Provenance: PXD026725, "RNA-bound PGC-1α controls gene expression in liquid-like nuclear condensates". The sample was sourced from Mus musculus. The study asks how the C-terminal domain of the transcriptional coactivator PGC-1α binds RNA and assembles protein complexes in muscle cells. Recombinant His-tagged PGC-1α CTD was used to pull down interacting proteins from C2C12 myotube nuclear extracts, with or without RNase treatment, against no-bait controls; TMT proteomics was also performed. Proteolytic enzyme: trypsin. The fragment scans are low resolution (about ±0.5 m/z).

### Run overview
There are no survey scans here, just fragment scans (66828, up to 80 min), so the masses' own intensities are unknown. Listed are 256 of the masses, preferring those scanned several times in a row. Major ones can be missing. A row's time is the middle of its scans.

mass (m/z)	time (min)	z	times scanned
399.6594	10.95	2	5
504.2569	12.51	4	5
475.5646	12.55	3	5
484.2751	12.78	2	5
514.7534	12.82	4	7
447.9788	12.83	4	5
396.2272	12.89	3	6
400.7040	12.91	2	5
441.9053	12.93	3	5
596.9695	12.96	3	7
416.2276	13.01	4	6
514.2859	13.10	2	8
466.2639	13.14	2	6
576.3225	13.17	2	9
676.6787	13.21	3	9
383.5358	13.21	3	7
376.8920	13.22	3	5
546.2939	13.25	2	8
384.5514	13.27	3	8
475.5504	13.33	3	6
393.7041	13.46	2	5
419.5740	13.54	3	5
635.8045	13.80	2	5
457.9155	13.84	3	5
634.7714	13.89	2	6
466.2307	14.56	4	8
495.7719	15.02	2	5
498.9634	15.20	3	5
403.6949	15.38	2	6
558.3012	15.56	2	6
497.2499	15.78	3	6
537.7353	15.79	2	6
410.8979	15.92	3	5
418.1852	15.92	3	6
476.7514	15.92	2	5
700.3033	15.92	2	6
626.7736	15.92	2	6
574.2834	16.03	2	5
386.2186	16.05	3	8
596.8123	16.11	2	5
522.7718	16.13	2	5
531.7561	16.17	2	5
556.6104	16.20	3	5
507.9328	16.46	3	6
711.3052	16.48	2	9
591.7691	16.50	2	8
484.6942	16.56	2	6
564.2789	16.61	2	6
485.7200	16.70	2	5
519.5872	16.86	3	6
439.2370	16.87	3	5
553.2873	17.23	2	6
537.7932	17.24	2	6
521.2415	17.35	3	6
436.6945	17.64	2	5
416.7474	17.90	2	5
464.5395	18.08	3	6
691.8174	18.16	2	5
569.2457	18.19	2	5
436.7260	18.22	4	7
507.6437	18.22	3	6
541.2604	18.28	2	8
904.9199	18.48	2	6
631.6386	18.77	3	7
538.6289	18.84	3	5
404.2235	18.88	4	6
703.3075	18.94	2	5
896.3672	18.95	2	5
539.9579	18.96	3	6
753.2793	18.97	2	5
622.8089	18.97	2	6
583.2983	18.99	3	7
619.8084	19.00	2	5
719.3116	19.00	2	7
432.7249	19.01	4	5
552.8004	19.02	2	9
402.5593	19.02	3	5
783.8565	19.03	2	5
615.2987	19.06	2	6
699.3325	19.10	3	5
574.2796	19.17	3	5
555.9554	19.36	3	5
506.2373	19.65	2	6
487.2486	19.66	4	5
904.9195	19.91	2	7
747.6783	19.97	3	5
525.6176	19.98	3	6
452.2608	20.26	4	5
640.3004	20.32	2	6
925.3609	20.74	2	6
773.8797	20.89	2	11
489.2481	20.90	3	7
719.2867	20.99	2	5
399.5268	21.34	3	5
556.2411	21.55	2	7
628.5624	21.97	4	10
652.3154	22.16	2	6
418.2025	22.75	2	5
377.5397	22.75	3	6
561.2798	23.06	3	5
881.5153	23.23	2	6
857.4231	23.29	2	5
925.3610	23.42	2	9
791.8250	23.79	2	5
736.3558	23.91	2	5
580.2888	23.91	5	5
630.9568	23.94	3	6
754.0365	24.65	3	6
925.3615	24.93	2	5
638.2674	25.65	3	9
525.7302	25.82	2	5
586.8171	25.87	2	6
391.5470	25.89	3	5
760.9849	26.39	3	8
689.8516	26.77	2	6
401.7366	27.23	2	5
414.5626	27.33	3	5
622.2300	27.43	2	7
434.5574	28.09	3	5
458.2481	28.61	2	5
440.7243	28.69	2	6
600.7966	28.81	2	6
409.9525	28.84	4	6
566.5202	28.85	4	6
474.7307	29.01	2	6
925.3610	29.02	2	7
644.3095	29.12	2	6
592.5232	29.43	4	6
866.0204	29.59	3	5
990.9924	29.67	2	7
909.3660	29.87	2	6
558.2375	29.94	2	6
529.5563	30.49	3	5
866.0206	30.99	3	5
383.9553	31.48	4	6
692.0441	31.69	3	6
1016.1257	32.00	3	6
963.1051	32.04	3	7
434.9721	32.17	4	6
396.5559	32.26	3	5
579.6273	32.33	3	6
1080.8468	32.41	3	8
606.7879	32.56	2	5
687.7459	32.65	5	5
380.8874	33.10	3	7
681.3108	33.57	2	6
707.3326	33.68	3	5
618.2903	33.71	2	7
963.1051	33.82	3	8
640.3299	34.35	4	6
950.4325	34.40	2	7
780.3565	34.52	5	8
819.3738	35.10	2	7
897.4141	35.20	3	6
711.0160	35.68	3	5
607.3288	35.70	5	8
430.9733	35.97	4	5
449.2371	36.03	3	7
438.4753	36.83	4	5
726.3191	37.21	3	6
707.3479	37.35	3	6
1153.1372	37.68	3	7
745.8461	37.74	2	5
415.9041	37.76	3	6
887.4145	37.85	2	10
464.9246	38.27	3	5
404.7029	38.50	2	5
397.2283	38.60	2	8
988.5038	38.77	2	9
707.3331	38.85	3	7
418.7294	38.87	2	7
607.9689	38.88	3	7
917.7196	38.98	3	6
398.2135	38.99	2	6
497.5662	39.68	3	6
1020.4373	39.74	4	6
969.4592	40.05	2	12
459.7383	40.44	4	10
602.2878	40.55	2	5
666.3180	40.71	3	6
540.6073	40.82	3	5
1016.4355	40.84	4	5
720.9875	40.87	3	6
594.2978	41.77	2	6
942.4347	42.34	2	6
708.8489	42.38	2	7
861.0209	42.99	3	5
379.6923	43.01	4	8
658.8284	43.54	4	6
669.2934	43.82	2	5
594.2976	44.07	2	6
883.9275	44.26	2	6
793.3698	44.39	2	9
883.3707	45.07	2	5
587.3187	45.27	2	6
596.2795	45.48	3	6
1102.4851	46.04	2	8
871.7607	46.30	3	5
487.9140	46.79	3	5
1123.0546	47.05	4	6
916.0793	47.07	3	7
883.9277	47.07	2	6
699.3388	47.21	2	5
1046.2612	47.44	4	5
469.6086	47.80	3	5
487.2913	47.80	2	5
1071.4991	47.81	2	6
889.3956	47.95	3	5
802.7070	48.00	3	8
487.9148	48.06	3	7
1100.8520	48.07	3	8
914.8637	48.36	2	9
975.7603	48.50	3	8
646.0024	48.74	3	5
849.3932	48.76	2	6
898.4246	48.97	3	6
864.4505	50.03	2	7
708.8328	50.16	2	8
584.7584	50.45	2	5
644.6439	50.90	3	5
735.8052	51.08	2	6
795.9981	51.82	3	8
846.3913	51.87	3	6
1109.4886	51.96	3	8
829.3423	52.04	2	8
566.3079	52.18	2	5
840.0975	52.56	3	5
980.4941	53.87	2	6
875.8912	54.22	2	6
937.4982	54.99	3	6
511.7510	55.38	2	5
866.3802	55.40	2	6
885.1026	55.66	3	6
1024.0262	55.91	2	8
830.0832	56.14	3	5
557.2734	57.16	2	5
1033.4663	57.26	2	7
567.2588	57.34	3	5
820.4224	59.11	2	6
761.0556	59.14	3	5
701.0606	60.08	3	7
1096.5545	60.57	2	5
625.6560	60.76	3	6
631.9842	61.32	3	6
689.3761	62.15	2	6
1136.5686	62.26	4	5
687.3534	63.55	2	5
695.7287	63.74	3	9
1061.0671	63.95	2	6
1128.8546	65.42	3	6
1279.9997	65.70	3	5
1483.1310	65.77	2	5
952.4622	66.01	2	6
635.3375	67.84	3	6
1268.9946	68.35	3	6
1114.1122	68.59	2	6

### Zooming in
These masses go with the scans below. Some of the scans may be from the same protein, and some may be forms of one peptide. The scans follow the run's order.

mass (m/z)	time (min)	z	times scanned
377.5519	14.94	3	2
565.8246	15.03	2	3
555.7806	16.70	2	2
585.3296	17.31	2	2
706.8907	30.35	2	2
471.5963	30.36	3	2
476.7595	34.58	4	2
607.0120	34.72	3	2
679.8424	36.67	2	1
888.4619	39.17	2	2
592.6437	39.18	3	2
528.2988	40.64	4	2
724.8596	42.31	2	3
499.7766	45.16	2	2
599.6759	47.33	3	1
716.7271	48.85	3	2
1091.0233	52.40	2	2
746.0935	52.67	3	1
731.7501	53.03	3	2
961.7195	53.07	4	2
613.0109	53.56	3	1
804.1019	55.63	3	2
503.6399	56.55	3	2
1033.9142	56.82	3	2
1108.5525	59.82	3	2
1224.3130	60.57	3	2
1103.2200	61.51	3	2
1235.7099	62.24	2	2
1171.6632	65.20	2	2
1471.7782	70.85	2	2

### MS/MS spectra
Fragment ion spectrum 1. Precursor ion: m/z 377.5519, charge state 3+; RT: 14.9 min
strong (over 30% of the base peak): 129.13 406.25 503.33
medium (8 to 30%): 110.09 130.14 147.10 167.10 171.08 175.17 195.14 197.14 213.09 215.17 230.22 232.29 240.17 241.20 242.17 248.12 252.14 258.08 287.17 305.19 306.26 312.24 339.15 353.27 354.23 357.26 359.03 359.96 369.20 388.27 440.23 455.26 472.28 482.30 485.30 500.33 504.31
First choice: KLEKEPTGTK (confidence 99%)
Source protein: PC4 and SFRS1-interacting protein (Psip1, Q99JF8)
Assignments: 147.10 (y1 +K) | 248.12 (y2 +T) | 305.19 (y3 +G) | 406.25 (y4 +T) | 503.33 (y5 +P) | 252.14 (y5^2) | 242.17 (b2 +KL) | 129.13 (y1-H2O) | 287.17 (y3-H2O) | 482.30 (b4-NH3) | 354.23 (b3-NH3 or b6-H2O^2) | 504.31 (y5+i)

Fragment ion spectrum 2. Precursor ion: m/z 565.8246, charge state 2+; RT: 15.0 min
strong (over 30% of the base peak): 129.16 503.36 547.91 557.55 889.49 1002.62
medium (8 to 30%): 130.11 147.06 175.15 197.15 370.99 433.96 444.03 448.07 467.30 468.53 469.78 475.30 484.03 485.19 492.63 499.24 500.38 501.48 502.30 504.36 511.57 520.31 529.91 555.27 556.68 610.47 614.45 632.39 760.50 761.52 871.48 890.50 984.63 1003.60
First choice: KLEKEPTGTK (confidence 99%)
Source protein: PC4 and SFRS1-interacting protein (Psip1, Q99JF8)
Assignments: 147.06 (y1 +K) | 503.36 (y5) | 632.39 (y6 +E) | 760.50 (y7 +K) | 889.49 (y8 +E) | 1002.62 (y9 +L) | 499.24 (b4) | 984.63 (b9) | 129.16 (y1-H2O) | 871.48 (y8-H2O) | 610.47 (b5-H2O) | 556.68 (precursor-H2O^2) | 504.36 (y5+i) | 890.50 (y8+i) | 1003.60 (y9+i)

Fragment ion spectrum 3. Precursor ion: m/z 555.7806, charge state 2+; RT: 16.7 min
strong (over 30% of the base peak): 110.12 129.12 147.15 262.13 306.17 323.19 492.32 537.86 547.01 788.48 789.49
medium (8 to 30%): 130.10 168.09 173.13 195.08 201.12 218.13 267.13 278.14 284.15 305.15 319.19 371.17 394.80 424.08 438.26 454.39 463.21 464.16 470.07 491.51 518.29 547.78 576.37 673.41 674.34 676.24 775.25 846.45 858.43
First choice: QGHPDASVTAK (confidence 99%)
Source protein: Nascent polypeptide-associated complex subunit alpha, muscle-specific form (Naca, P70670)
Assignments: 147.15 (y1 +K) | 218.13 (y2 +A) | 319.19 (y3 +T) | 576.37 (y6 +ASV) | 788.48 (y8 +PD) | 394.80 (y8^2) | 463.21 (y9^2 +H) | 323.19 (b3 +QGH) | 129.12 (y1-H2O) | 201.12 (y2-NH3) | 673.41 (y7-H2O) | 168.09 (b2-H2O) | 305.15 (b3-H2O) | 306.17 (b3-NH3) | 518.29 (b5-NH3) | 676.24 (b7-NH3) | 547.01 (precursor-H2O^2) | 110.12 (Imm-H) | 789.49 (y8+i)

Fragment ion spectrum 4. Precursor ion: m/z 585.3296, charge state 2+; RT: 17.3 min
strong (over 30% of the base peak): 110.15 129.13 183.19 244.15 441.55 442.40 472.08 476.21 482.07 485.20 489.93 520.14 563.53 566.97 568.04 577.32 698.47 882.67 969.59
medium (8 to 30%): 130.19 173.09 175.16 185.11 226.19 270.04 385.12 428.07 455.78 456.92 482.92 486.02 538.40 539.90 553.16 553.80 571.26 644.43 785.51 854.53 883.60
First choice: VTSPSPQKTPK (confidence 99%)
Source protein: Nascent polypeptide-associated complex subunit alpha, muscle-specific form (Naca, P70670)
Assignments: 244.15 (y2 +PK) | 698.47 (y6) | 785.51 (y7 +S) | 882.67 (y8 +P) | 969.59 (y9 +S) | 485.20 (y9^2) | 385.12 (b4) | 129.13 (y1-H2O) | 226.19 (y2-H2O) | 183.19 (b2-H2O) | 270.04 (b3-H2O) | 173.09 (a2) | 883.60 (y8+i)

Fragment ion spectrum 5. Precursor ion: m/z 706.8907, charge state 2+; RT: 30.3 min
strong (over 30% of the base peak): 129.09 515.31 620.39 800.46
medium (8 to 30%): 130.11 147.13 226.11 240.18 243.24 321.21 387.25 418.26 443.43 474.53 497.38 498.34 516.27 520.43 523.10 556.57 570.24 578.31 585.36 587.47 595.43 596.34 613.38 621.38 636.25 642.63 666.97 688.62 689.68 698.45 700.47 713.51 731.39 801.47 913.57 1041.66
First choice: GSLNKLSPTPPSSK (confidence 99%)
Source protein: Nascent polypeptide-associated complex subunit alpha, muscle-specific form (Naca, P70670)
Assignments: 147.13 (y1 +K) | 321.21 (y3 +SS) | 418.26 (y4 +P) | 515.31 (y5 +P) | 713.51 (y7 +PT) | 800.46 (y8 +S) | 913.57 (y9 +L) | 1041.66 (y10 +K) | 578.31 (y11^2 +N) | 613.38 (b6) | 700.47 (b7 +S) | 129.09 (y1-H2O) | 497.38 (y5-H2O) | 240.18 (b3-H2O) | 595.43 (b6-H2O) | 585.36 (a6) | 516.27 (y5+i) | 801.47 (y8+i)

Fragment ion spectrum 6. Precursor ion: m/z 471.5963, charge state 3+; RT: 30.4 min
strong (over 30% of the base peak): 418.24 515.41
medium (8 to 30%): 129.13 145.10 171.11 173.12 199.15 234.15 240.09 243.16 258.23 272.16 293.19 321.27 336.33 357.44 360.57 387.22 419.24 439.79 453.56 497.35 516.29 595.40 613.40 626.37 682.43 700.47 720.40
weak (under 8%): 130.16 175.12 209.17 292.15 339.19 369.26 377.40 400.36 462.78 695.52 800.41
Same neutral mass as scan 5, in a different charge state and at about the same time. The peaks in common include that scan's b6, b7, y3, y4, y5 and y8.
First choice: GSLNKLSPTPPSSK (confidence 99%)
Source protein: Nascent polypeptide-associated complex subunit alpha, muscle-specific form (Naca, P70670)
Assignments: 234.15 (y2 +SK) | 321.27 (y3 +S) | 418.24 (y4 +P) | 515.41 (y5 +P) | 357.44 (y7^2 +PT) | 800.41 (y8 +S) | 145.10 (b2 +GS) | 258.23 (b3 +L) | 613.40 (b6 +NKL) | 700.47 (b7 +S) | 129.13 (y1-H2O) | 400.36 (y4-H2O) | 497.35 (y5-H2O) | 695.52 (y7-H2O) | 595.40 (b6-H2O) | 682.43 (b7-H2O) | 419.24 (y4+i) | 516.29 (y5+i)

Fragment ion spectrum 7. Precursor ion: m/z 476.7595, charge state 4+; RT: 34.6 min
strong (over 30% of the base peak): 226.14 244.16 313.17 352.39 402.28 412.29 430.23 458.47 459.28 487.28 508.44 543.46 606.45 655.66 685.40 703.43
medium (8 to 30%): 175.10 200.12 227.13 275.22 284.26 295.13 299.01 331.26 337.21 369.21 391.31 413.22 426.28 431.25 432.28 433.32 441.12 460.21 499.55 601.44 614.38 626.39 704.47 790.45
First choice: KATEIAASKDVSPSQFPK (confidence 99%)
Source protein: Nascent polypeptide-associated complex subunit alpha, muscle-specific form (Naca, P70670)
Assignments: 244.16 (y2 +PK) | 391.31 (y3 +F) | 606.45 (y5 +SQ) | 703.43 (y6 +P) | 352.39 (y6^2) | 790.45 (y7 +S) | 200.12 (b2 +KA) | 430.23 (b4 +TE) | 543.46 (b5 +I) | 614.38 (b6 +A) | 685.40 (b7 +A) | 508.44 (b10^2 +SKD) | 226.14 (y2-H2O) | 284.26 (b3-NH3) | 412.29 (b4-H2O) | 601.44 (b12^2 or y11-H2O^2) | 704.47 (y6+i)

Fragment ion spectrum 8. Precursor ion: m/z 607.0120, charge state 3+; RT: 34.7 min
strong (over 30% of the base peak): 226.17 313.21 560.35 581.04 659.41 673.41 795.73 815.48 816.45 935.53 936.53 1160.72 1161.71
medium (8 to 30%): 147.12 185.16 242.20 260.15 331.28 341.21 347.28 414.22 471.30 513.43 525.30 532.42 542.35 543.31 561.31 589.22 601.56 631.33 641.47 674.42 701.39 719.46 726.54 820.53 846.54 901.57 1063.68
First choice: KTSATAVPKDTSATLSLK (confidence 99%)
Source protein: Nascent polypeptide-associated complex subunit alpha, muscle-specific form (Naca, P70670)
Assignments: 147.12 (y1 +K) | 260.15 (y2 +L) | 347.28 (y3 +S) | 719.46 (y7) | 820.53 (y8 +T) | 935.53 (y9 +D) | 1063.68 (y10 +K) | 532.42 (y10^2) | 1160.72 (y11 +P) | 581.04 (y11^2) | 795.73 (y16^2) | 560.35 (b6) | 659.41 (b7 +V) | 242.20 (y2-H2O) | 701.39 (y7-H2O) | 471.30 (b5-H2O) | 641.47 (b7-H2O) | 543.31 (b6-NH3 or y5-H2O) | 936.53 (y9+i) | 1161.71 (y11+i)

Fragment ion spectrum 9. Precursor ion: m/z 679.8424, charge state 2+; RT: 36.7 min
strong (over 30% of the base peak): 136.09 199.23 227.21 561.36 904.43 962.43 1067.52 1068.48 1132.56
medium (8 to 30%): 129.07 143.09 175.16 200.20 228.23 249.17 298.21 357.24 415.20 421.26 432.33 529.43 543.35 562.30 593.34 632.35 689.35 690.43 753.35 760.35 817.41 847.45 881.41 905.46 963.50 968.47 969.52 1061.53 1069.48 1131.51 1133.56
First choice: LLAVDSGAAPSDDK (confidence 99%)
Source protein: Nascent polypeptide-associated complex subunit alpha, muscle-specific form (Naca, P70670)
Assignments: 561.36 (y5) | 632.35 (y6 +A) | 760.35 (y8 +GA) | 847.45 (y9 +S) | 962.43 (y10 +D) | 1061.53 (y11 +V) | 1132.56 (y12 +A) | 227.21 (b2 +LL) | 298.21 (b3 +A) | 129.07 (y1-H2O) | 543.35 (y5-H2O) | 415.20 (y9-H2O^2) | 199.23 (a2) | 562.30 (y5+i) | 963.50 (y10+i) | 1133.56 (y12+i)

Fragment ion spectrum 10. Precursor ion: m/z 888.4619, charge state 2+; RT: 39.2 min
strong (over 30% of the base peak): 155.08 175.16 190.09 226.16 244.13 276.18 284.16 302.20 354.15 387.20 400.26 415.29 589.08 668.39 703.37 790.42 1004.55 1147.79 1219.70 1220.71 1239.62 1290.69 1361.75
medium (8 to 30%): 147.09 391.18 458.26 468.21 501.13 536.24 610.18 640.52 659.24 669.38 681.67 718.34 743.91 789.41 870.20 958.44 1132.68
Relative to scan 7, the neutral mass is about 128.10 Da lighter. Shared peaks include that scan's y2, y3, y6 and y7. Moved by the same mass: that scan's b4 to 302.20 (b3 here), b5 to 415.29 (b4 here).
First choice: ATEIAASKDVSPSQFPK (confidence 99%)
Source protein: Nascent polypeptide-associated complex subunit alpha, muscle-specific form (Naca, P70670)
Assignments: 147.09 (y1 +K) | 244.13 (y2 +P) | 391.18 (y3 +F) | 703.37 (y6 +PSQ) | 790.42 (y7 +S) | 1004.55 (y9 +DV) | 1132.68 (y10 +K) | 1219.70 (y11 +S) | 610.18 (y11^2) | 1290.69 (y12 +A) | 1361.75 (y13 +A) | 681.67 (y13^2) | 302.20 (b3 +ATE) | 415.29 (b4 +I) | 226.16 (y2-H2O) | 155.08 (b2-H2O) | 284.16 (b3-H2O) | 468.21 (b5-H2O) | 1239.62 (b13-H2O) | 458.26 (a5) | 1220.71 (y11+i)

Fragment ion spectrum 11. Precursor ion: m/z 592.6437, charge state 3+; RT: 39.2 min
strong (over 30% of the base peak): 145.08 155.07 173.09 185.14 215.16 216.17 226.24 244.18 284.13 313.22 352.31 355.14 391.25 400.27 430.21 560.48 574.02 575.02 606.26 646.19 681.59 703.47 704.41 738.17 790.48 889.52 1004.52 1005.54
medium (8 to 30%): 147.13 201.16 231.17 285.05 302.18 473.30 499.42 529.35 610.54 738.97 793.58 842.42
Same neutral mass as scan 10, in a different charge state and at about the same time. The peaks in common include that scan's y1, y2, y3, y6, y7, y9, y11^2 and y13^2.
First choice: ATEIAASKDVSPSQFPK (confidence 99%)
Source protein: Nascent polypeptide-associated complex subunit alpha, muscle-specific form (Naca, P70670)
Assignments: 147.13 (y1 +K) | 244.18 (y2 +P) | 391.25 (y3 +F) | 606.26 (y5 +SQ) | 703.47 (y6 +P) | 352.31 (y6^2) | 790.48 (y7 +S) | 889.52 (y8 +V) | 1004.52 (y9 +D) | 610.54 (y11^2 +SK) | 646.19 (y12^2 +A) | 681.59 (y13^2 +A) | 738.17 (y14^2 +I) | 173.09 (b2 +AT) | 302.18 (b3 +E) | 226.24 (y2-H2O) | 793.58 (y15-H2O^2) | 155.07 (b2-H2O) | 284.13 (b3-H2O) | 145.08 (a2) | 704.41 (y6+i) | 1005.54 (y9+i)

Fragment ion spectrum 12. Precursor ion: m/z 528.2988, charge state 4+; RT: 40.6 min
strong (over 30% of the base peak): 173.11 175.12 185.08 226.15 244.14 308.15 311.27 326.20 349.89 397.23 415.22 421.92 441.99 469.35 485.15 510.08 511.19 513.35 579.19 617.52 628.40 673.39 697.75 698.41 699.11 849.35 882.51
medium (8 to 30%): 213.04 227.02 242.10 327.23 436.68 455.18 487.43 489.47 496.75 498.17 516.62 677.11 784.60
Relative to scan 4, the neutral mass is about 940.52 Da heavier. Recurring here: that scan's y2, y6 and y8.
First choice: ETLATSIPKVTSPSPQKTPK (confidence 90%)
Source protein: Nascent polypeptide-associated complex subunit alpha, muscle-specific form (Naca, P70670)
Assignments: 244.14 (y2 +PK) | 698.41 (y6) | 882.51 (y8 +PS) | 441.99 (y8^2) | 697.75 (y13^2) | 415.22 (b4) | 226.15 (y2-H2O) | 455.18 (y4-H2O) | 213.04 (b2-H2O) | 498.17 (b5-H2O)

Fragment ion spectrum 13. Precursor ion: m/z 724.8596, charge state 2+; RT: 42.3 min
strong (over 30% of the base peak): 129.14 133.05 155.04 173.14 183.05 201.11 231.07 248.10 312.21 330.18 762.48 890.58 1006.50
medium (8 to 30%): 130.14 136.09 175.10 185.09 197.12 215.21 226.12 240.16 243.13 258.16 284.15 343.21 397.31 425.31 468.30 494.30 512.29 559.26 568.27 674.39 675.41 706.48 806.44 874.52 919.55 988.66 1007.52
First choice: EAEISLKESTLDN (confidence 99%)
Source protein: PC4 and SFRS1-interacting protein (Psip1, Q99JF8)
Assignments: 133.05 (y1 +N) | 248.10 (y2 +D) | 806.44 (y7) | 919.55 (y8 +L) | 1006.50 (y9 +S) | 201.11 (b2 +EA) | 330.18 (b3 +E) | 494.30 (b9^2) | 231.07 (y2-NH3) | 343.21 (y3-H2O) | 183.05 (b2-H2O) | 312.21 (b3-H2O) | 425.31 (b4-H2O) | 512.29 (b5-H2O) | 173.14 (a2) | 1007.52 (y9+i)

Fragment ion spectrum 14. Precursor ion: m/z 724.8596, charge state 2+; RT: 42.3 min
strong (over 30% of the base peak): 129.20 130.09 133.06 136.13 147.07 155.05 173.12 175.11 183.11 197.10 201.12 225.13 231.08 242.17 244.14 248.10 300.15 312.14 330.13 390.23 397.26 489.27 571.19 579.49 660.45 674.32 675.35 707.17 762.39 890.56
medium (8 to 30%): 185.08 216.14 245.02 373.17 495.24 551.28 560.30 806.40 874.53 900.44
Same precursor as scan 13 and at about the same time. The peaks in common include that scan's b2, b3, y1, y2 and y7.
First choice: EAEISLKESTLDN (confidence 99%)
Source protein: PC4 and SFRS1-interacting protein (Psip1, Q99JF8)
Assignments: 133.06 (y1 +N) | 248.10 (y2 +D) | 806.40 (y7) | 560.30 (y10^2 +ISL) | 660.45 (y12^2 +AE) | 201.12 (b2 +EA) | 330.13 (b3 +E) | 900.44 (b8) | 551.28 (y10-H2O^2) | 183.11 (b2-H2O) | 312.14 (b3-H2O) | 173.12 (a2)

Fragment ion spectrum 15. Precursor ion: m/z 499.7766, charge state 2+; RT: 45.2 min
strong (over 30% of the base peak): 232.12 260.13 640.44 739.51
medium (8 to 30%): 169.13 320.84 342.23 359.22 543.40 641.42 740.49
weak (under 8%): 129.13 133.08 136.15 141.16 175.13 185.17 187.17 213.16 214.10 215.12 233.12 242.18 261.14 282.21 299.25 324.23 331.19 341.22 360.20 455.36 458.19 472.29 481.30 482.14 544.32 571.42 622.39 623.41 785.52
First choice: C[Carbamidomethyl]VVPALPSR (confidence 99%)
Source protein: Nascent polypeptide-associated complex subunit alpha, muscle-specific form (Naca, P70670)
Assignments: 175.13 (y1 +R) | 472.29 (y4 +LPS) | 543.40 (y5 +A) | 640.44 (y6 +P) | 320.84 (y6^2) | 739.51 (y7 +V) | 260.13 (b2 +C[Carbamidomethyl]V) | 455.36 (y4-NH3) | 623.41 (y6-NH3) | 242.18 (b2-H2O) | 133.08 (a1) | 232.12 (a2) | 331.19 (a3) | 342.23 (y3-NH3 or b3-NH3) | 359.22 (b3 or y3) | 544.32 (y5+i) | 641.42 (y6+i) | 740.49 (y7+i)

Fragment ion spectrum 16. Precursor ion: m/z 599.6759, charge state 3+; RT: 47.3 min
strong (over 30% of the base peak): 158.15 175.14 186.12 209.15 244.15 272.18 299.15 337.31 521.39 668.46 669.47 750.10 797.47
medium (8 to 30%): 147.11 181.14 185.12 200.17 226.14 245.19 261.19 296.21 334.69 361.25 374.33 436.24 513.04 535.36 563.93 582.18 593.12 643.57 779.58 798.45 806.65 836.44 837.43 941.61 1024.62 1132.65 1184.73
First choice: NALAAATPKETLATSIPK (confidence 90%)
Source protein: Nascent polypeptide-associated complex subunit alpha, muscle-specific form (Naca, P70670)
Assignments: 147.11 (y1 +K) | 244.15 (y2 +P) | 1184.73 (y11) | 593.12 (y11^2) | 643.57 (y12^2 +T) | 750.10 (y15^2 +AAA) | 806.65 (y16^2 +L) | 186.12 (b2 +NA) | 299.15 (b3 +L) | 226.14 (y2-H2O) | 797.47 (y16-H2O^2) | 668.46 (b14-H2O^2) | 158.15 (a2)

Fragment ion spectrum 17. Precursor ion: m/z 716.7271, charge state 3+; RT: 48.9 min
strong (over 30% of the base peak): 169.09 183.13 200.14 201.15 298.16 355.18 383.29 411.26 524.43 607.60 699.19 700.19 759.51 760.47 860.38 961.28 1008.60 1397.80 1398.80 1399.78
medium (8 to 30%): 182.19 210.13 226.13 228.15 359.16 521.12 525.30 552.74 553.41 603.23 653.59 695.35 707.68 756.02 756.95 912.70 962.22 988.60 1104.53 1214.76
First choice: QVPAEILPSPQKTPEVTASR (confidence 90%)
Source protein: Nascent polypeptide-associated complex subunit alpha, muscle-specific form (Naca, P70670)
Assignments: 759.51 (y7) | 860.38 (y8 +T) | 988.60 (y9 +K) | 607.60 (y11^2 +PQ) | 1397.80 (y13 +PS) | 699.19 (y13^2) | 756.02 (y14^2 +L) | 912.70 (y17^2 +AEI) | 961.28 (y18^2 +P) | 228.15 (b2 +QV) | 695.35 (b13^2) | 210.13 (b2-H2O) | 200.14 (a2) | 760.47 (y7+i) | 1398.80 (y13+i)

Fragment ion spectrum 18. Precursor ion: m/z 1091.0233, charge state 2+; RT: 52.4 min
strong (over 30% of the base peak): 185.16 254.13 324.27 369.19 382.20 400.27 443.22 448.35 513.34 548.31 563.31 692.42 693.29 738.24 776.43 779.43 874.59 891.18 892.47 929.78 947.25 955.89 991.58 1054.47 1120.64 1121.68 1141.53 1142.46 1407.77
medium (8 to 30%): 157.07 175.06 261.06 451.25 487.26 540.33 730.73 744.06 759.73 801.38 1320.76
First choice: ESPSSQSASSLEVLSEDTVTK (confidence 99%)
Source protein: Nascent polypeptide-associated complex subunit alpha, muscle-specific form (Naca, P70670)
Assignments: 448.35 (y4) | 563.31 (y5 +D) | 692.42 (y6 +E) | 779.43 (y7 +S) | 892.47 (y8 +L) | 991.58 (y9 +V) | 1120.64 (y10 +E) | 1320.76 (y12 +SL) | 1407.77 (y13 +S) | 891.18 (y17^2) | 1121.68 (y10+i)

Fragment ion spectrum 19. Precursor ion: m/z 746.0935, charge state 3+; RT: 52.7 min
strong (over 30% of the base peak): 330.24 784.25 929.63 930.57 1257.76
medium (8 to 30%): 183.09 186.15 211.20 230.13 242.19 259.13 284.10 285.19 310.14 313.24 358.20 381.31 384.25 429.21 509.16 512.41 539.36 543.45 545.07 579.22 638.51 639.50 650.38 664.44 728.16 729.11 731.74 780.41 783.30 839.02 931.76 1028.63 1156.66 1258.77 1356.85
First choice: GSNVALQPLVTQVPASQKTGLK (confidence 90%)
Source protein: Nascent polypeptide-associated complex subunit alpha, muscle-specific form (Naca, P70670)
Assignments: 381.31 (y7^2) | 929.63 (y9 +PA) | 1028.63 (y10 +V) | 1156.66 (y11 +Q) | 579.22 (y11^2) | 1257.76 (y12 +T) | 1356.85 (y13 +V) | 784.25 (y15^2 +PL) | 259.13 (b3 +GSN) | 358.20 (b4 +V) | 429.21 (b5 +A) | 384.25 (b8^2 +LQP) | 839.02 (y16-H2O^2) | 330.24 (a4) | 242.19 (y2-H2O or b3-NH3) | 930.57 (y9+i) | 1258.77 (y12+i)

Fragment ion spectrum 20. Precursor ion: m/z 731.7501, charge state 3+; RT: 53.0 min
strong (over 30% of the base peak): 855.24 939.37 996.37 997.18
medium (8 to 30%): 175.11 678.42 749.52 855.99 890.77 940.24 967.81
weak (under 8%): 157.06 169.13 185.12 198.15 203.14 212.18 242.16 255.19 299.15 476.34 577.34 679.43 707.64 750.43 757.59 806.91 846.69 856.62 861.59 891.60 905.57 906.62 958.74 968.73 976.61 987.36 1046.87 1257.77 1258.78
First choice: TTGGPAPVVRPAIAGVATTTSLR (confidence 99%)
Source protein: Nascent polypeptide-associated complex subunit alpha, muscle-specific form (Naca, P70670)
Assignments: 476.34 (y4) | 577.34 (y5 +T) | 678.42 (y6 +T) | 749.52 (y7 +A) | 905.57 (y9 +GV) | 976.61 (y10 +A) | 1257.77 (y13 +PAI) | 707.64 (y14^2 +R) | 855.24 (y17^2 +PVV) | 890.77 (y18^2 +A) | 939.37 (y19^2 +P) | 967.81 (y20^2 +G) | 996.37 (y21^2 +G) | 1046.87 (y22^2 +T) | 203.14 (b2 +TT) | 157.06 (y1-H2O) | 185.12 (b2-H2O) | 242.16 (b3-H2O) | 299.15 (b4-H2O) | 175.11 (y1 or a2) | 679.43 (y6+i) | 750.43 (y7+i) | 906.62 (y9+i) | 1258.78 (y13+i)

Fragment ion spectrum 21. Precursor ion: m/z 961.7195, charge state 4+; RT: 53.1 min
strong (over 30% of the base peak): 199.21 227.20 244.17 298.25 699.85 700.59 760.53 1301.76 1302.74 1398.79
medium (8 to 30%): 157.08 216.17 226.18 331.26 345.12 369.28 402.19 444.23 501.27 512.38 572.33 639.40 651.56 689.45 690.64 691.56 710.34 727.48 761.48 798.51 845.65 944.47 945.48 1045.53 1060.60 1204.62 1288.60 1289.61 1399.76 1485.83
First choice: LLAVDSGAAPSDDKGSSAVTNELC[Carbamidomethyl]SPPGSSNVAGTSLSPK (confidence 90%)
Source protein: Nascent polypeptide-associated complex subunit alpha, muscle-specific form (Naca, P70670)
Assignments: 244.17 (y2 +PK) | 331.26 (y3 +S) | 444.23 (y4 +L) | 689.45 (y7 +GTS) | 760.53 (y8 +A) | 1060.60 (y11 +SNV) | 1204.62 (y13 +GS) | 1301.76 (y14 +P) | 651.56 (y14^2) | 1398.79 (y15 +P) | 1485.83 (y16 +S) | 944.47 (y19^2 +ELC[Carbamidomethyl]) | 227.20 (b2 +LL) | 298.25 (b3 +A) | 512.38 (b5 +VD) | 727.48 (b8 +SGA) | 798.51 (b9 +A) | 226.18 (y2-H2O) | 639.40 (b7-NH3) | 199.21 (a2) | 369.28 (a4) | 699.85 (y15^2 or b15^2) | 761.48 (y8+i) | 1302.74 (y14+i) | 1399.76 (y15+i)

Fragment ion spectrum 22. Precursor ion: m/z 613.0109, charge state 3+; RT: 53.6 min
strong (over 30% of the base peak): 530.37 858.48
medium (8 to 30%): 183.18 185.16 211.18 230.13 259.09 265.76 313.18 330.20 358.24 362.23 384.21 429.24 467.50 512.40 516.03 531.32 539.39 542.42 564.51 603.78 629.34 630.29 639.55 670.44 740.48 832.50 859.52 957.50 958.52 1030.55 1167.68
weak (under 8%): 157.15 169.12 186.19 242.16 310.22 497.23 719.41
Against scan 19, the neutral mass is about 399.25 Da lighter. Recurring here: that scan's b3, b4, b5 and b8^2. Shifted by that mass: that scan's y9 to 530.37 (y5 here), y10 to 629.34 (y6 here), y12 to 858.48 (y8 here), y13 to 957.50 (y9 here).
First choice: GSNVALQPLVTQVPASQK (confidence 99%)
Source protein: Nascent polypeptide-associated complex subunit alpha, muscle-specific form (Naca, P70670)
Assignments: 362.23 (y3 +SQK) | 530.37 (y5 +PA) | 265.76 (y5^2) | 629.34 (y6 +V) | 858.48 (y8 +TQ) | 957.50 (y9 +V) | 1167.68 (y11 +PL) | 740.48 (y14^2 +ALQ) | 259.09 (b3 +GSN) | 358.24 (b4 +V) | 429.24 (b5 +A) | 542.42 (b6 +L) | 670.44 (b7 +Q) | 384.21 (b8^2 +P) | 639.55 (y12-H2O^2) | 242.16 (b3-NH3) | 330.20 (a4) | 531.32 (y5+i) | 859.52 (y8+i) | 958.52 (y9+i)

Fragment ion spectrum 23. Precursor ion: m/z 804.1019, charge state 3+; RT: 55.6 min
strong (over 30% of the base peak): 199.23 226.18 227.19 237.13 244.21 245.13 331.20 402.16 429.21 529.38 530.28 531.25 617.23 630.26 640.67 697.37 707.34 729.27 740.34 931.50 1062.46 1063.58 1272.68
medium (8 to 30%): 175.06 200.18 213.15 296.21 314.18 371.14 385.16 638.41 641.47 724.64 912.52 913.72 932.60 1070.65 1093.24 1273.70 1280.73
First choice: LISAVQSPKVDPIMSDVTPTSPK (confidence 99%)
Source protein: Nascent polypeptide-associated complex subunit alpha, muscle-specific form (Naca, P70670)
Assignments: 244.21 (y2 +PK) | 331.20 (y3 +S) | 529.38 (y5 +PT) | 630.26 (y6 +T) | 931.50 (y9 +SDV) | 1062.46 (y10 +M) | 1272.68 (y12 +PI) | 227.19 (b2 +LI) | 314.18 (b3 +S) | 385.16 (b4 +A) | 740.34 (b14^2) | 226.18 (y2-H2O) | 296.21 (b3-H2O) | 199.23 (a2) | 530.28 (y5+i) | 932.60 (y9+i) | 1273.70 (y12+i)

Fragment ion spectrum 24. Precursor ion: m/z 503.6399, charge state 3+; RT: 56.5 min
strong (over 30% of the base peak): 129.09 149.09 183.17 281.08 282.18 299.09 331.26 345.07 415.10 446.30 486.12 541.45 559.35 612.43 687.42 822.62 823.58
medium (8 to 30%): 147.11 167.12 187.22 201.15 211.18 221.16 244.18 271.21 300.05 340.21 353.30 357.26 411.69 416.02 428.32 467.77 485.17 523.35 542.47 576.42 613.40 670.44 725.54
First choice: KDTTLQPLAPIALK (confidence 99%)
Source protein: Nascent polypeptide-associated complex subunit alpha, muscle-specific form (Naca, P70670)
Assignments: 147.11 (y1 +K) | 331.26 (y3 +AL) | 541.45 (y5 +PI) | 612.43 (y6 +A) | 725.54 (y7 +L) | 822.62 (y8 +P) | 411.69 (y8^2) | 244.18 (b2 +KD) | 345.07 (b3 +T) | 446.30 (b4 +T) | 559.35 (b5 +L) | 687.42 (b6 +Q) | 485.17 (b9^2 +PLA) | 129.09 (y1-H2O) | 428.32 (b4-H2O) | 670.44 (b6-NH3) | 271.21 (y5^2 or b5-H2O^2) | 523.35 (y5-H2O or y10-H2O^2) | 542.47 (y5+i) | 613.40 (y6+i) | 823.58 (y8+i)

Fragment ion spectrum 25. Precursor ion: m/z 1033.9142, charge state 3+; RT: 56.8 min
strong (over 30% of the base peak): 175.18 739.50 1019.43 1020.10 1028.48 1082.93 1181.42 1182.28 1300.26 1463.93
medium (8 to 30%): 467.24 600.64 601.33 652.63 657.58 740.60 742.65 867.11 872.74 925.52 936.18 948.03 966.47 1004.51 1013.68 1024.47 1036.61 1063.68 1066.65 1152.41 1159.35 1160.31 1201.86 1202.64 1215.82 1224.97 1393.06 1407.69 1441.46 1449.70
First choice: TTGGPAPVVRPAIAGVATTTSLRADSPPAVIR (confidence 90%)
Source protein: Nascent polypeptide-associated complex subunit alpha, muscle-specific form (Naca, P70670)
Assignments: 175.18 (y1 +R) | 652.63 (y6) | 739.50 (y7 +S) | 925.52 (y9 +AD) | 742.65 (y14^2) | 1082.93 (y22^2) | 872.74 (y26^3) | 948.03 (y29^3 +GPA) | 1449.70 (y30^2 +G) | 1181.42 (b25^2) | 1224.97 (b26^2 +S) | 1063.68 (y10-H2O) | 467.24 (b6-H2O) | 1215.82 (b26-H2O^2) | 740.60 (y7+i)

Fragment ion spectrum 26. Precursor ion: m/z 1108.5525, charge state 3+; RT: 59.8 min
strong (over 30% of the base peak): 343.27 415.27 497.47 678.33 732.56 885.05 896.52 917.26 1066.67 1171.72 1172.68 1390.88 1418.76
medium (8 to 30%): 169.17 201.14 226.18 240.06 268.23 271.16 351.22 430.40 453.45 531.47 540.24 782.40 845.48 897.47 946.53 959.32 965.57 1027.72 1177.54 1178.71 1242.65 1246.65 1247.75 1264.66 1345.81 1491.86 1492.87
First choice: AFPSHLENPLASVQPGLM[Oxidation]SC[Carbamidomethyl]PQTLSNTSPVK (confidence 98%)
Source protein: Nascent polypeptide-associated complex subunit alpha, muscle-specific form (Naca, P70670)
Assignments: 343.27 (y3 +PVK) | 430.40 (y4 +S) | 531.47 (y5 +T) | 732.56 (y7 +SN) | 845.48 (y8 +L) | 946.53 (y9 +T) | 1171.72 (y11 +PQ) | 1418.76 (y13 +SC[Carbamidomethyl]) | 917.26 (y17^2) | 540.24 (b5) | 782.40 (b7 +LE) | 896.52 (b8 +N) | 497.47 (b9^2 +P) | 1177.54 (b11 +LA) | 1264.66 (b12 +S) | 1491.86 (b14 +VQ) | 201.14 (b2-H2O) | 1246.65 (b12-H2O) | 1345.81 (b13-H2O) | 965.57 (a9) | 897.47 (b8+i) | 1172.68 (y11+i) | 1178.71 (b11+i) | 1247.75 (b12-H2O+i) | 1492.87 (b14+i)

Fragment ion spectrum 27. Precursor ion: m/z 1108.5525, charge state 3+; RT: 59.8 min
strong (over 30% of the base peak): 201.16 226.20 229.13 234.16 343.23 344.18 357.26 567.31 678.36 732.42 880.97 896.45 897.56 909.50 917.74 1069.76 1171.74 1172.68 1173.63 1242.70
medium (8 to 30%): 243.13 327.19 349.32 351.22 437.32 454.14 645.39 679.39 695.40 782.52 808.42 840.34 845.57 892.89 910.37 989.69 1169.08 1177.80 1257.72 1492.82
Same precursor as scan 26 and at about the same time. The peaks in common include scan 26's b7, b8, b11, y3, y7, y8 and y11.
First choice: AFPSHLENPLASVQPGLM[Oxidation]SC[Carbamidomethyl]PQTLSNTSPVK (confidence 90%)
Source protein: Nascent polypeptide-associated complex subunit alpha, muscle-specific form (Naca, P70670)
Assignments: 343.23 (y3 +PVK) | 645.39 (y6 +NTS) | 732.42 (y7 +S) | 845.57 (y8 +L) | 1171.74 (y11 +PQT) | 840.34 (y15^2) | 327.19 (b6^2) | 782.52 (b7 +E) | 896.45 (b8 +N) | 1177.80 (b11 +PLA) | 201.16 (b2-H2O) | 897.56 (b8+i) | 1172.68 (y11+i)

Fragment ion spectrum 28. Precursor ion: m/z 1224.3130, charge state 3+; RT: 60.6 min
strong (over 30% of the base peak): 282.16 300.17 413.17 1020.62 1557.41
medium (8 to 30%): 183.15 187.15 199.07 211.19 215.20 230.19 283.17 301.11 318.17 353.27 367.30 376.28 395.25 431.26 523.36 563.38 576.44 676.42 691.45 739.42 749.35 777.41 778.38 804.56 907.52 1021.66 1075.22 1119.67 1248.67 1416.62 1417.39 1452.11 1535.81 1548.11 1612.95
First choice: DTTLQPLAPIALKESPSSQSASSLEVLSEDTVTKK (confidence 90%)
Source protein: Nascent polypeptide-associated complex subunit alpha, muscle-specific form (Naca, P70670)
Assignments: 376.28 (y3 +TKK) | 576.44 (y5 +TV) | 691.45 (y6 +D) | 907.52 (y8 +SE) | 1020.62 (y9 +L) | 1119.67 (y10 +V) | 1248.67 (y11 +E) | 1535.81 (y14 +SSL) | 1416.62 (y27^2) | 1452.11 (y28^2 +A) | 318.17 (b3 +DTT) | 431.26 (b4 +L) | 199.07 (b2-H2O) | 300.17 (b3-H2O) | 413.17 (b4-H2O) | 1548.11 (y30-H2O^2 or b30^2) | 1021.66 (y9+i)

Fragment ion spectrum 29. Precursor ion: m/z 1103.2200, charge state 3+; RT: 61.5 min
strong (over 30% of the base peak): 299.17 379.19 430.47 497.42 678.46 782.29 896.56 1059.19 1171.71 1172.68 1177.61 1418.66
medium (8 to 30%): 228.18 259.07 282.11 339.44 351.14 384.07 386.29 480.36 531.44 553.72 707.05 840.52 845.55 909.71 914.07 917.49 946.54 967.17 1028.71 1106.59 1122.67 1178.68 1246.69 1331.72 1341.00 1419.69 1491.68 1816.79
Compared with scan 26, the neutral mass is about 16.00 Da lighter. Recurring here: scan 26's b11, b14, y4, y5, y8, y9, y11 and y13.
First choice: AFPSHLENPLASVQPGLMSC[Carbamidomethyl]PQTLSNTSPVK (confidence 90%)
Source protein: Nascent polypeptide-associated complex subunit alpha, muscle-specific form (Naca, P70670)
Assignments: 430.47 (y4) | 531.44 (y5 +T) | 845.55 (y8 +LSN) | 946.54 (y9 +T) | 1171.71 (y11 +PQ) | 1331.72 (y12 +C[Carbamidomethyl]) | 1418.66 (y13 +S) | 1816.79 (y17) | 782.29 (b7) | 896.56 (b8 +N) | 497.42 (b9^2 +P) | 1106.59 (b10 +L) | 553.72 (b10^2) | 1177.61 (b11 +A) | 1491.68 (b14 +SVQ) | 228.18 (y2-H2O) | 1246.69 (b12-H2O) | 1172.68 (y11+i) | 1178.68 (b11+i) | 1419.69 (y13+i)

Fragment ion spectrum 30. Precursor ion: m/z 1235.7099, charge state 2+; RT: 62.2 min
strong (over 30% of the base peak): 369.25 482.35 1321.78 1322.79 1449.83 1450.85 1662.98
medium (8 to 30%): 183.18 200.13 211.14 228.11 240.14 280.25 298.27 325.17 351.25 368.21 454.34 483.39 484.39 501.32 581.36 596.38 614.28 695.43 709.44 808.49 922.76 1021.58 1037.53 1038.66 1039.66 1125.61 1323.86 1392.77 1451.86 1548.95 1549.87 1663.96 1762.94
First choice: NLPISALVNVGAPVSPAQAGLPTRK (confidence 99%)
Source protein: Nascent polypeptide-associated complex subunit alpha, muscle-specific form (Naca, P70670)
Assignments: 501.32 (y4) | 614.28 (y5 +L) | 1038.66 (y10) | 1125.61 (y11 +S) | 1321.78 (y13 +PV) | 1392.77 (y14 +A) | 1449.83 (y15 +G) | 1548.95 (y16 +V) | 1662.98 (y17 +N) | 228.11 (b2 +NL) | 325.17 (b3 +P) | 596.38 (b6 +ISA) | 709.44 (b7 +L) | 808.49 (b8 +V) | 1021.58 (b10 +NV) | 484.39 (y4-NH3) | 211.14 (b2-NH3) | 200.13 (a2) | 1039.66 (y10+i) | 1322.79 (y13+i) | 1450.85 (y15+i) | 1549.87 (y16+i) | 1663.96 (y17+i)

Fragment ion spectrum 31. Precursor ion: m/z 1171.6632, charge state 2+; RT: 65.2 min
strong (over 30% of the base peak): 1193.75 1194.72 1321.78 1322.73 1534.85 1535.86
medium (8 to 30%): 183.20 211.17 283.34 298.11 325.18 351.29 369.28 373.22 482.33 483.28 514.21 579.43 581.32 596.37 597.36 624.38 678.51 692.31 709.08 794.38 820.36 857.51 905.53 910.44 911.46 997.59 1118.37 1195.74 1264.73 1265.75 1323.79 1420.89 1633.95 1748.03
Relative to scan 30, the neutral mass is about 128.09 Da lighter. Shared peaks include scan 30's b3 and b6. Shifted by that mass: that scan's y4 to 373.22 (y3 here), y10 to 910.44 (y9 here), y11 to 997.59 (y10 here), y13 to 1193.75 (y12 here), y14 to 1264.73 (y13 here).
First choice: NLPISALVNVGAPVSPAQAGLPTR (confidence 90%)
Source protein: Nascent polypeptide-associated complex subunit alpha, muscle-specific form (Naca, P70670)
Assignments: 373.22 (y3 +PTR) | 910.44 (y9) | 997.59 (y10 +S) | 1193.75 (y12 +PV) | 1264.73 (y13 +A) | 1321.78 (y14 +G) | 1420.89 (y15 +V) | 1534.85 (y16 +N) | 1633.95 (y17 +V) | 325.18 (b3 +NLP) | 596.37 (b6 +ISA) | 211.17 (b2-NH3) | 579.43 (b6-NH3) | 692.31 (b7-NH3) | 905.53 (b9-NH3) | 911.46 (y9+i) | 1194.72 (y12+i) | 1322.73 (y14+i) | 1535.86 (y16+i)

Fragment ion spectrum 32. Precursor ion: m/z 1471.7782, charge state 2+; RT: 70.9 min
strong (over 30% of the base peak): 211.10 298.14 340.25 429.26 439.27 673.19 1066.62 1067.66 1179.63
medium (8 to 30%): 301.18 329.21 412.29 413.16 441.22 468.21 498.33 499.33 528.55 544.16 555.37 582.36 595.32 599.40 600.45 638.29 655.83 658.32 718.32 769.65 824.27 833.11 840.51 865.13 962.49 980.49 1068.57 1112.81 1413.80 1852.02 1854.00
First choice: GSALSGASSPLYPLEVSFLPEAGLAVQGPK (confidence 90%)
Source protein: Nascent polypeptide-associated complex subunit alpha, muscle-specific form (Naca, P70670)
Assignments: 301.18 (y3 +GPK) | 429.26 (y4 +Q) | 599.40 (y6 +AV) | 769.65 (y8 +GL) | 840.51 (y9 +A) | 1066.62 (y11 +PE) | 1179.63 (y12 +L) | 1413.80 (y14 +SF) | 1852.02 (y18) | 329.21 (b4) | 544.16 (b7 +SGA) | 718.32 (b9 +SS) | 412.29 (y4-NH3) | 582.36 (y6-NH3)

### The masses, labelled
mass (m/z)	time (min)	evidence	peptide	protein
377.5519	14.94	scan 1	KLEKEPTGTK	Psip1
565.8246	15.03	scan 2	KLEKEPTGTK	Psip1
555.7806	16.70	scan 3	QGHPDASVTAK	Naca
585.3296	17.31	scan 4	VTSPSPQKTPK	Naca
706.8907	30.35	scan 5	GSLNKLSPTPPSSK	Naca
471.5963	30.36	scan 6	GSLNKLSPTPPSSK	Naca
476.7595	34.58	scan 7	KATEIAASKDVSPSQFPK	Naca
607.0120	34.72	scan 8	KTSATAVPKDTSATLSLK	Naca
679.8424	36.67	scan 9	LLAVDSGAAPSDDK	Naca
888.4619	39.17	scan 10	ATEIAASKDVSPSQFPK	Naca
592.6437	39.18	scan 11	ATEIAASKDVSPSQFPK	Naca
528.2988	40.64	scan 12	ETLATSIPKVTSPSPQKTPK	Naca
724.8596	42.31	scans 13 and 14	EAEISLKESTLDN	Psip1
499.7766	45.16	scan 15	C[Carbamidomethyl]VVPALPSR	Naca
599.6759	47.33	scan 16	NALAAATPKETLATSIPK	Naca
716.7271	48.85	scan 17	QVPAEILPSPQKTPEVTASR	Naca
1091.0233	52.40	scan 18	ESPSSQSASSLEVLSEDTVTK	Naca
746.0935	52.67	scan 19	GSNVALQPLVTQVPASQKTGLK	Naca
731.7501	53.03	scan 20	TTGGPAPVVRPAIAGVATTTSLR	Naca
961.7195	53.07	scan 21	LLAVDSGAAPSDDKGSSAVTNELC[Carbamidomethyl]SPPGSSNVAGTSLSPK	Naca
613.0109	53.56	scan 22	GSNVALQPLVTQVPASQK	Naca
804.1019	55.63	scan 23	LISAVQSPKVDPIMSDVTPTSPK	Naca
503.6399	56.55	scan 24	KDTTLQPLAPIALK	Naca
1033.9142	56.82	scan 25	TTGGPAPVVRPAIAGVATTTSLRADSPPAVIR	Naca
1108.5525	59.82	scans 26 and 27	AFPSHLENPLASVQPGLM[Oxidation]SC[Carbamidomethyl]PQTLSNTSPVK	Naca
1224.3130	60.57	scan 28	DTTLQPLAPIALKESPSSQSASSLEVLSEDTVTKK	Naca
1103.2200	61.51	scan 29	AFPSHLENPLASVQPGLMSC[Carbamidomethyl]PQTLSNTSPVK	Naca
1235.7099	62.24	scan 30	NLPISALVNVGAPVSPAQAGLPTRK	Naca
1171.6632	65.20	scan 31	NLPISALVNVGAPVSPAQAGLPTR	Naca
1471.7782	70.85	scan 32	GSALSGASSPLYPLEVSFLPEAGLAVQGPK	Naca

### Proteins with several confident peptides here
- Scans 1, 2, 13 and 14: 2 peptides of PC4 and SFRS1-interacting protein (Psip1, Q99JF8). These scans cover residues 465-474 and 516-528 of its 528 residues.
- Scans 3, 4, 5, 6, 7, 8, 9, 10, 11, 12, 15, 16, 17, 18, 19, 20, 21, 22, 23, 24, 25, 26, 27, 28, 29, 30, 31 and 32: 24 peptides of Nascent polypeptide-associated complex subunit alpha, muscle-specific form (Naca, P70670). These scans cover residues 205-235, 322-370, 377-398, 480-571, 680-690, 710-753, 782-842, 876-904 and 918-935 of its 2187 residues.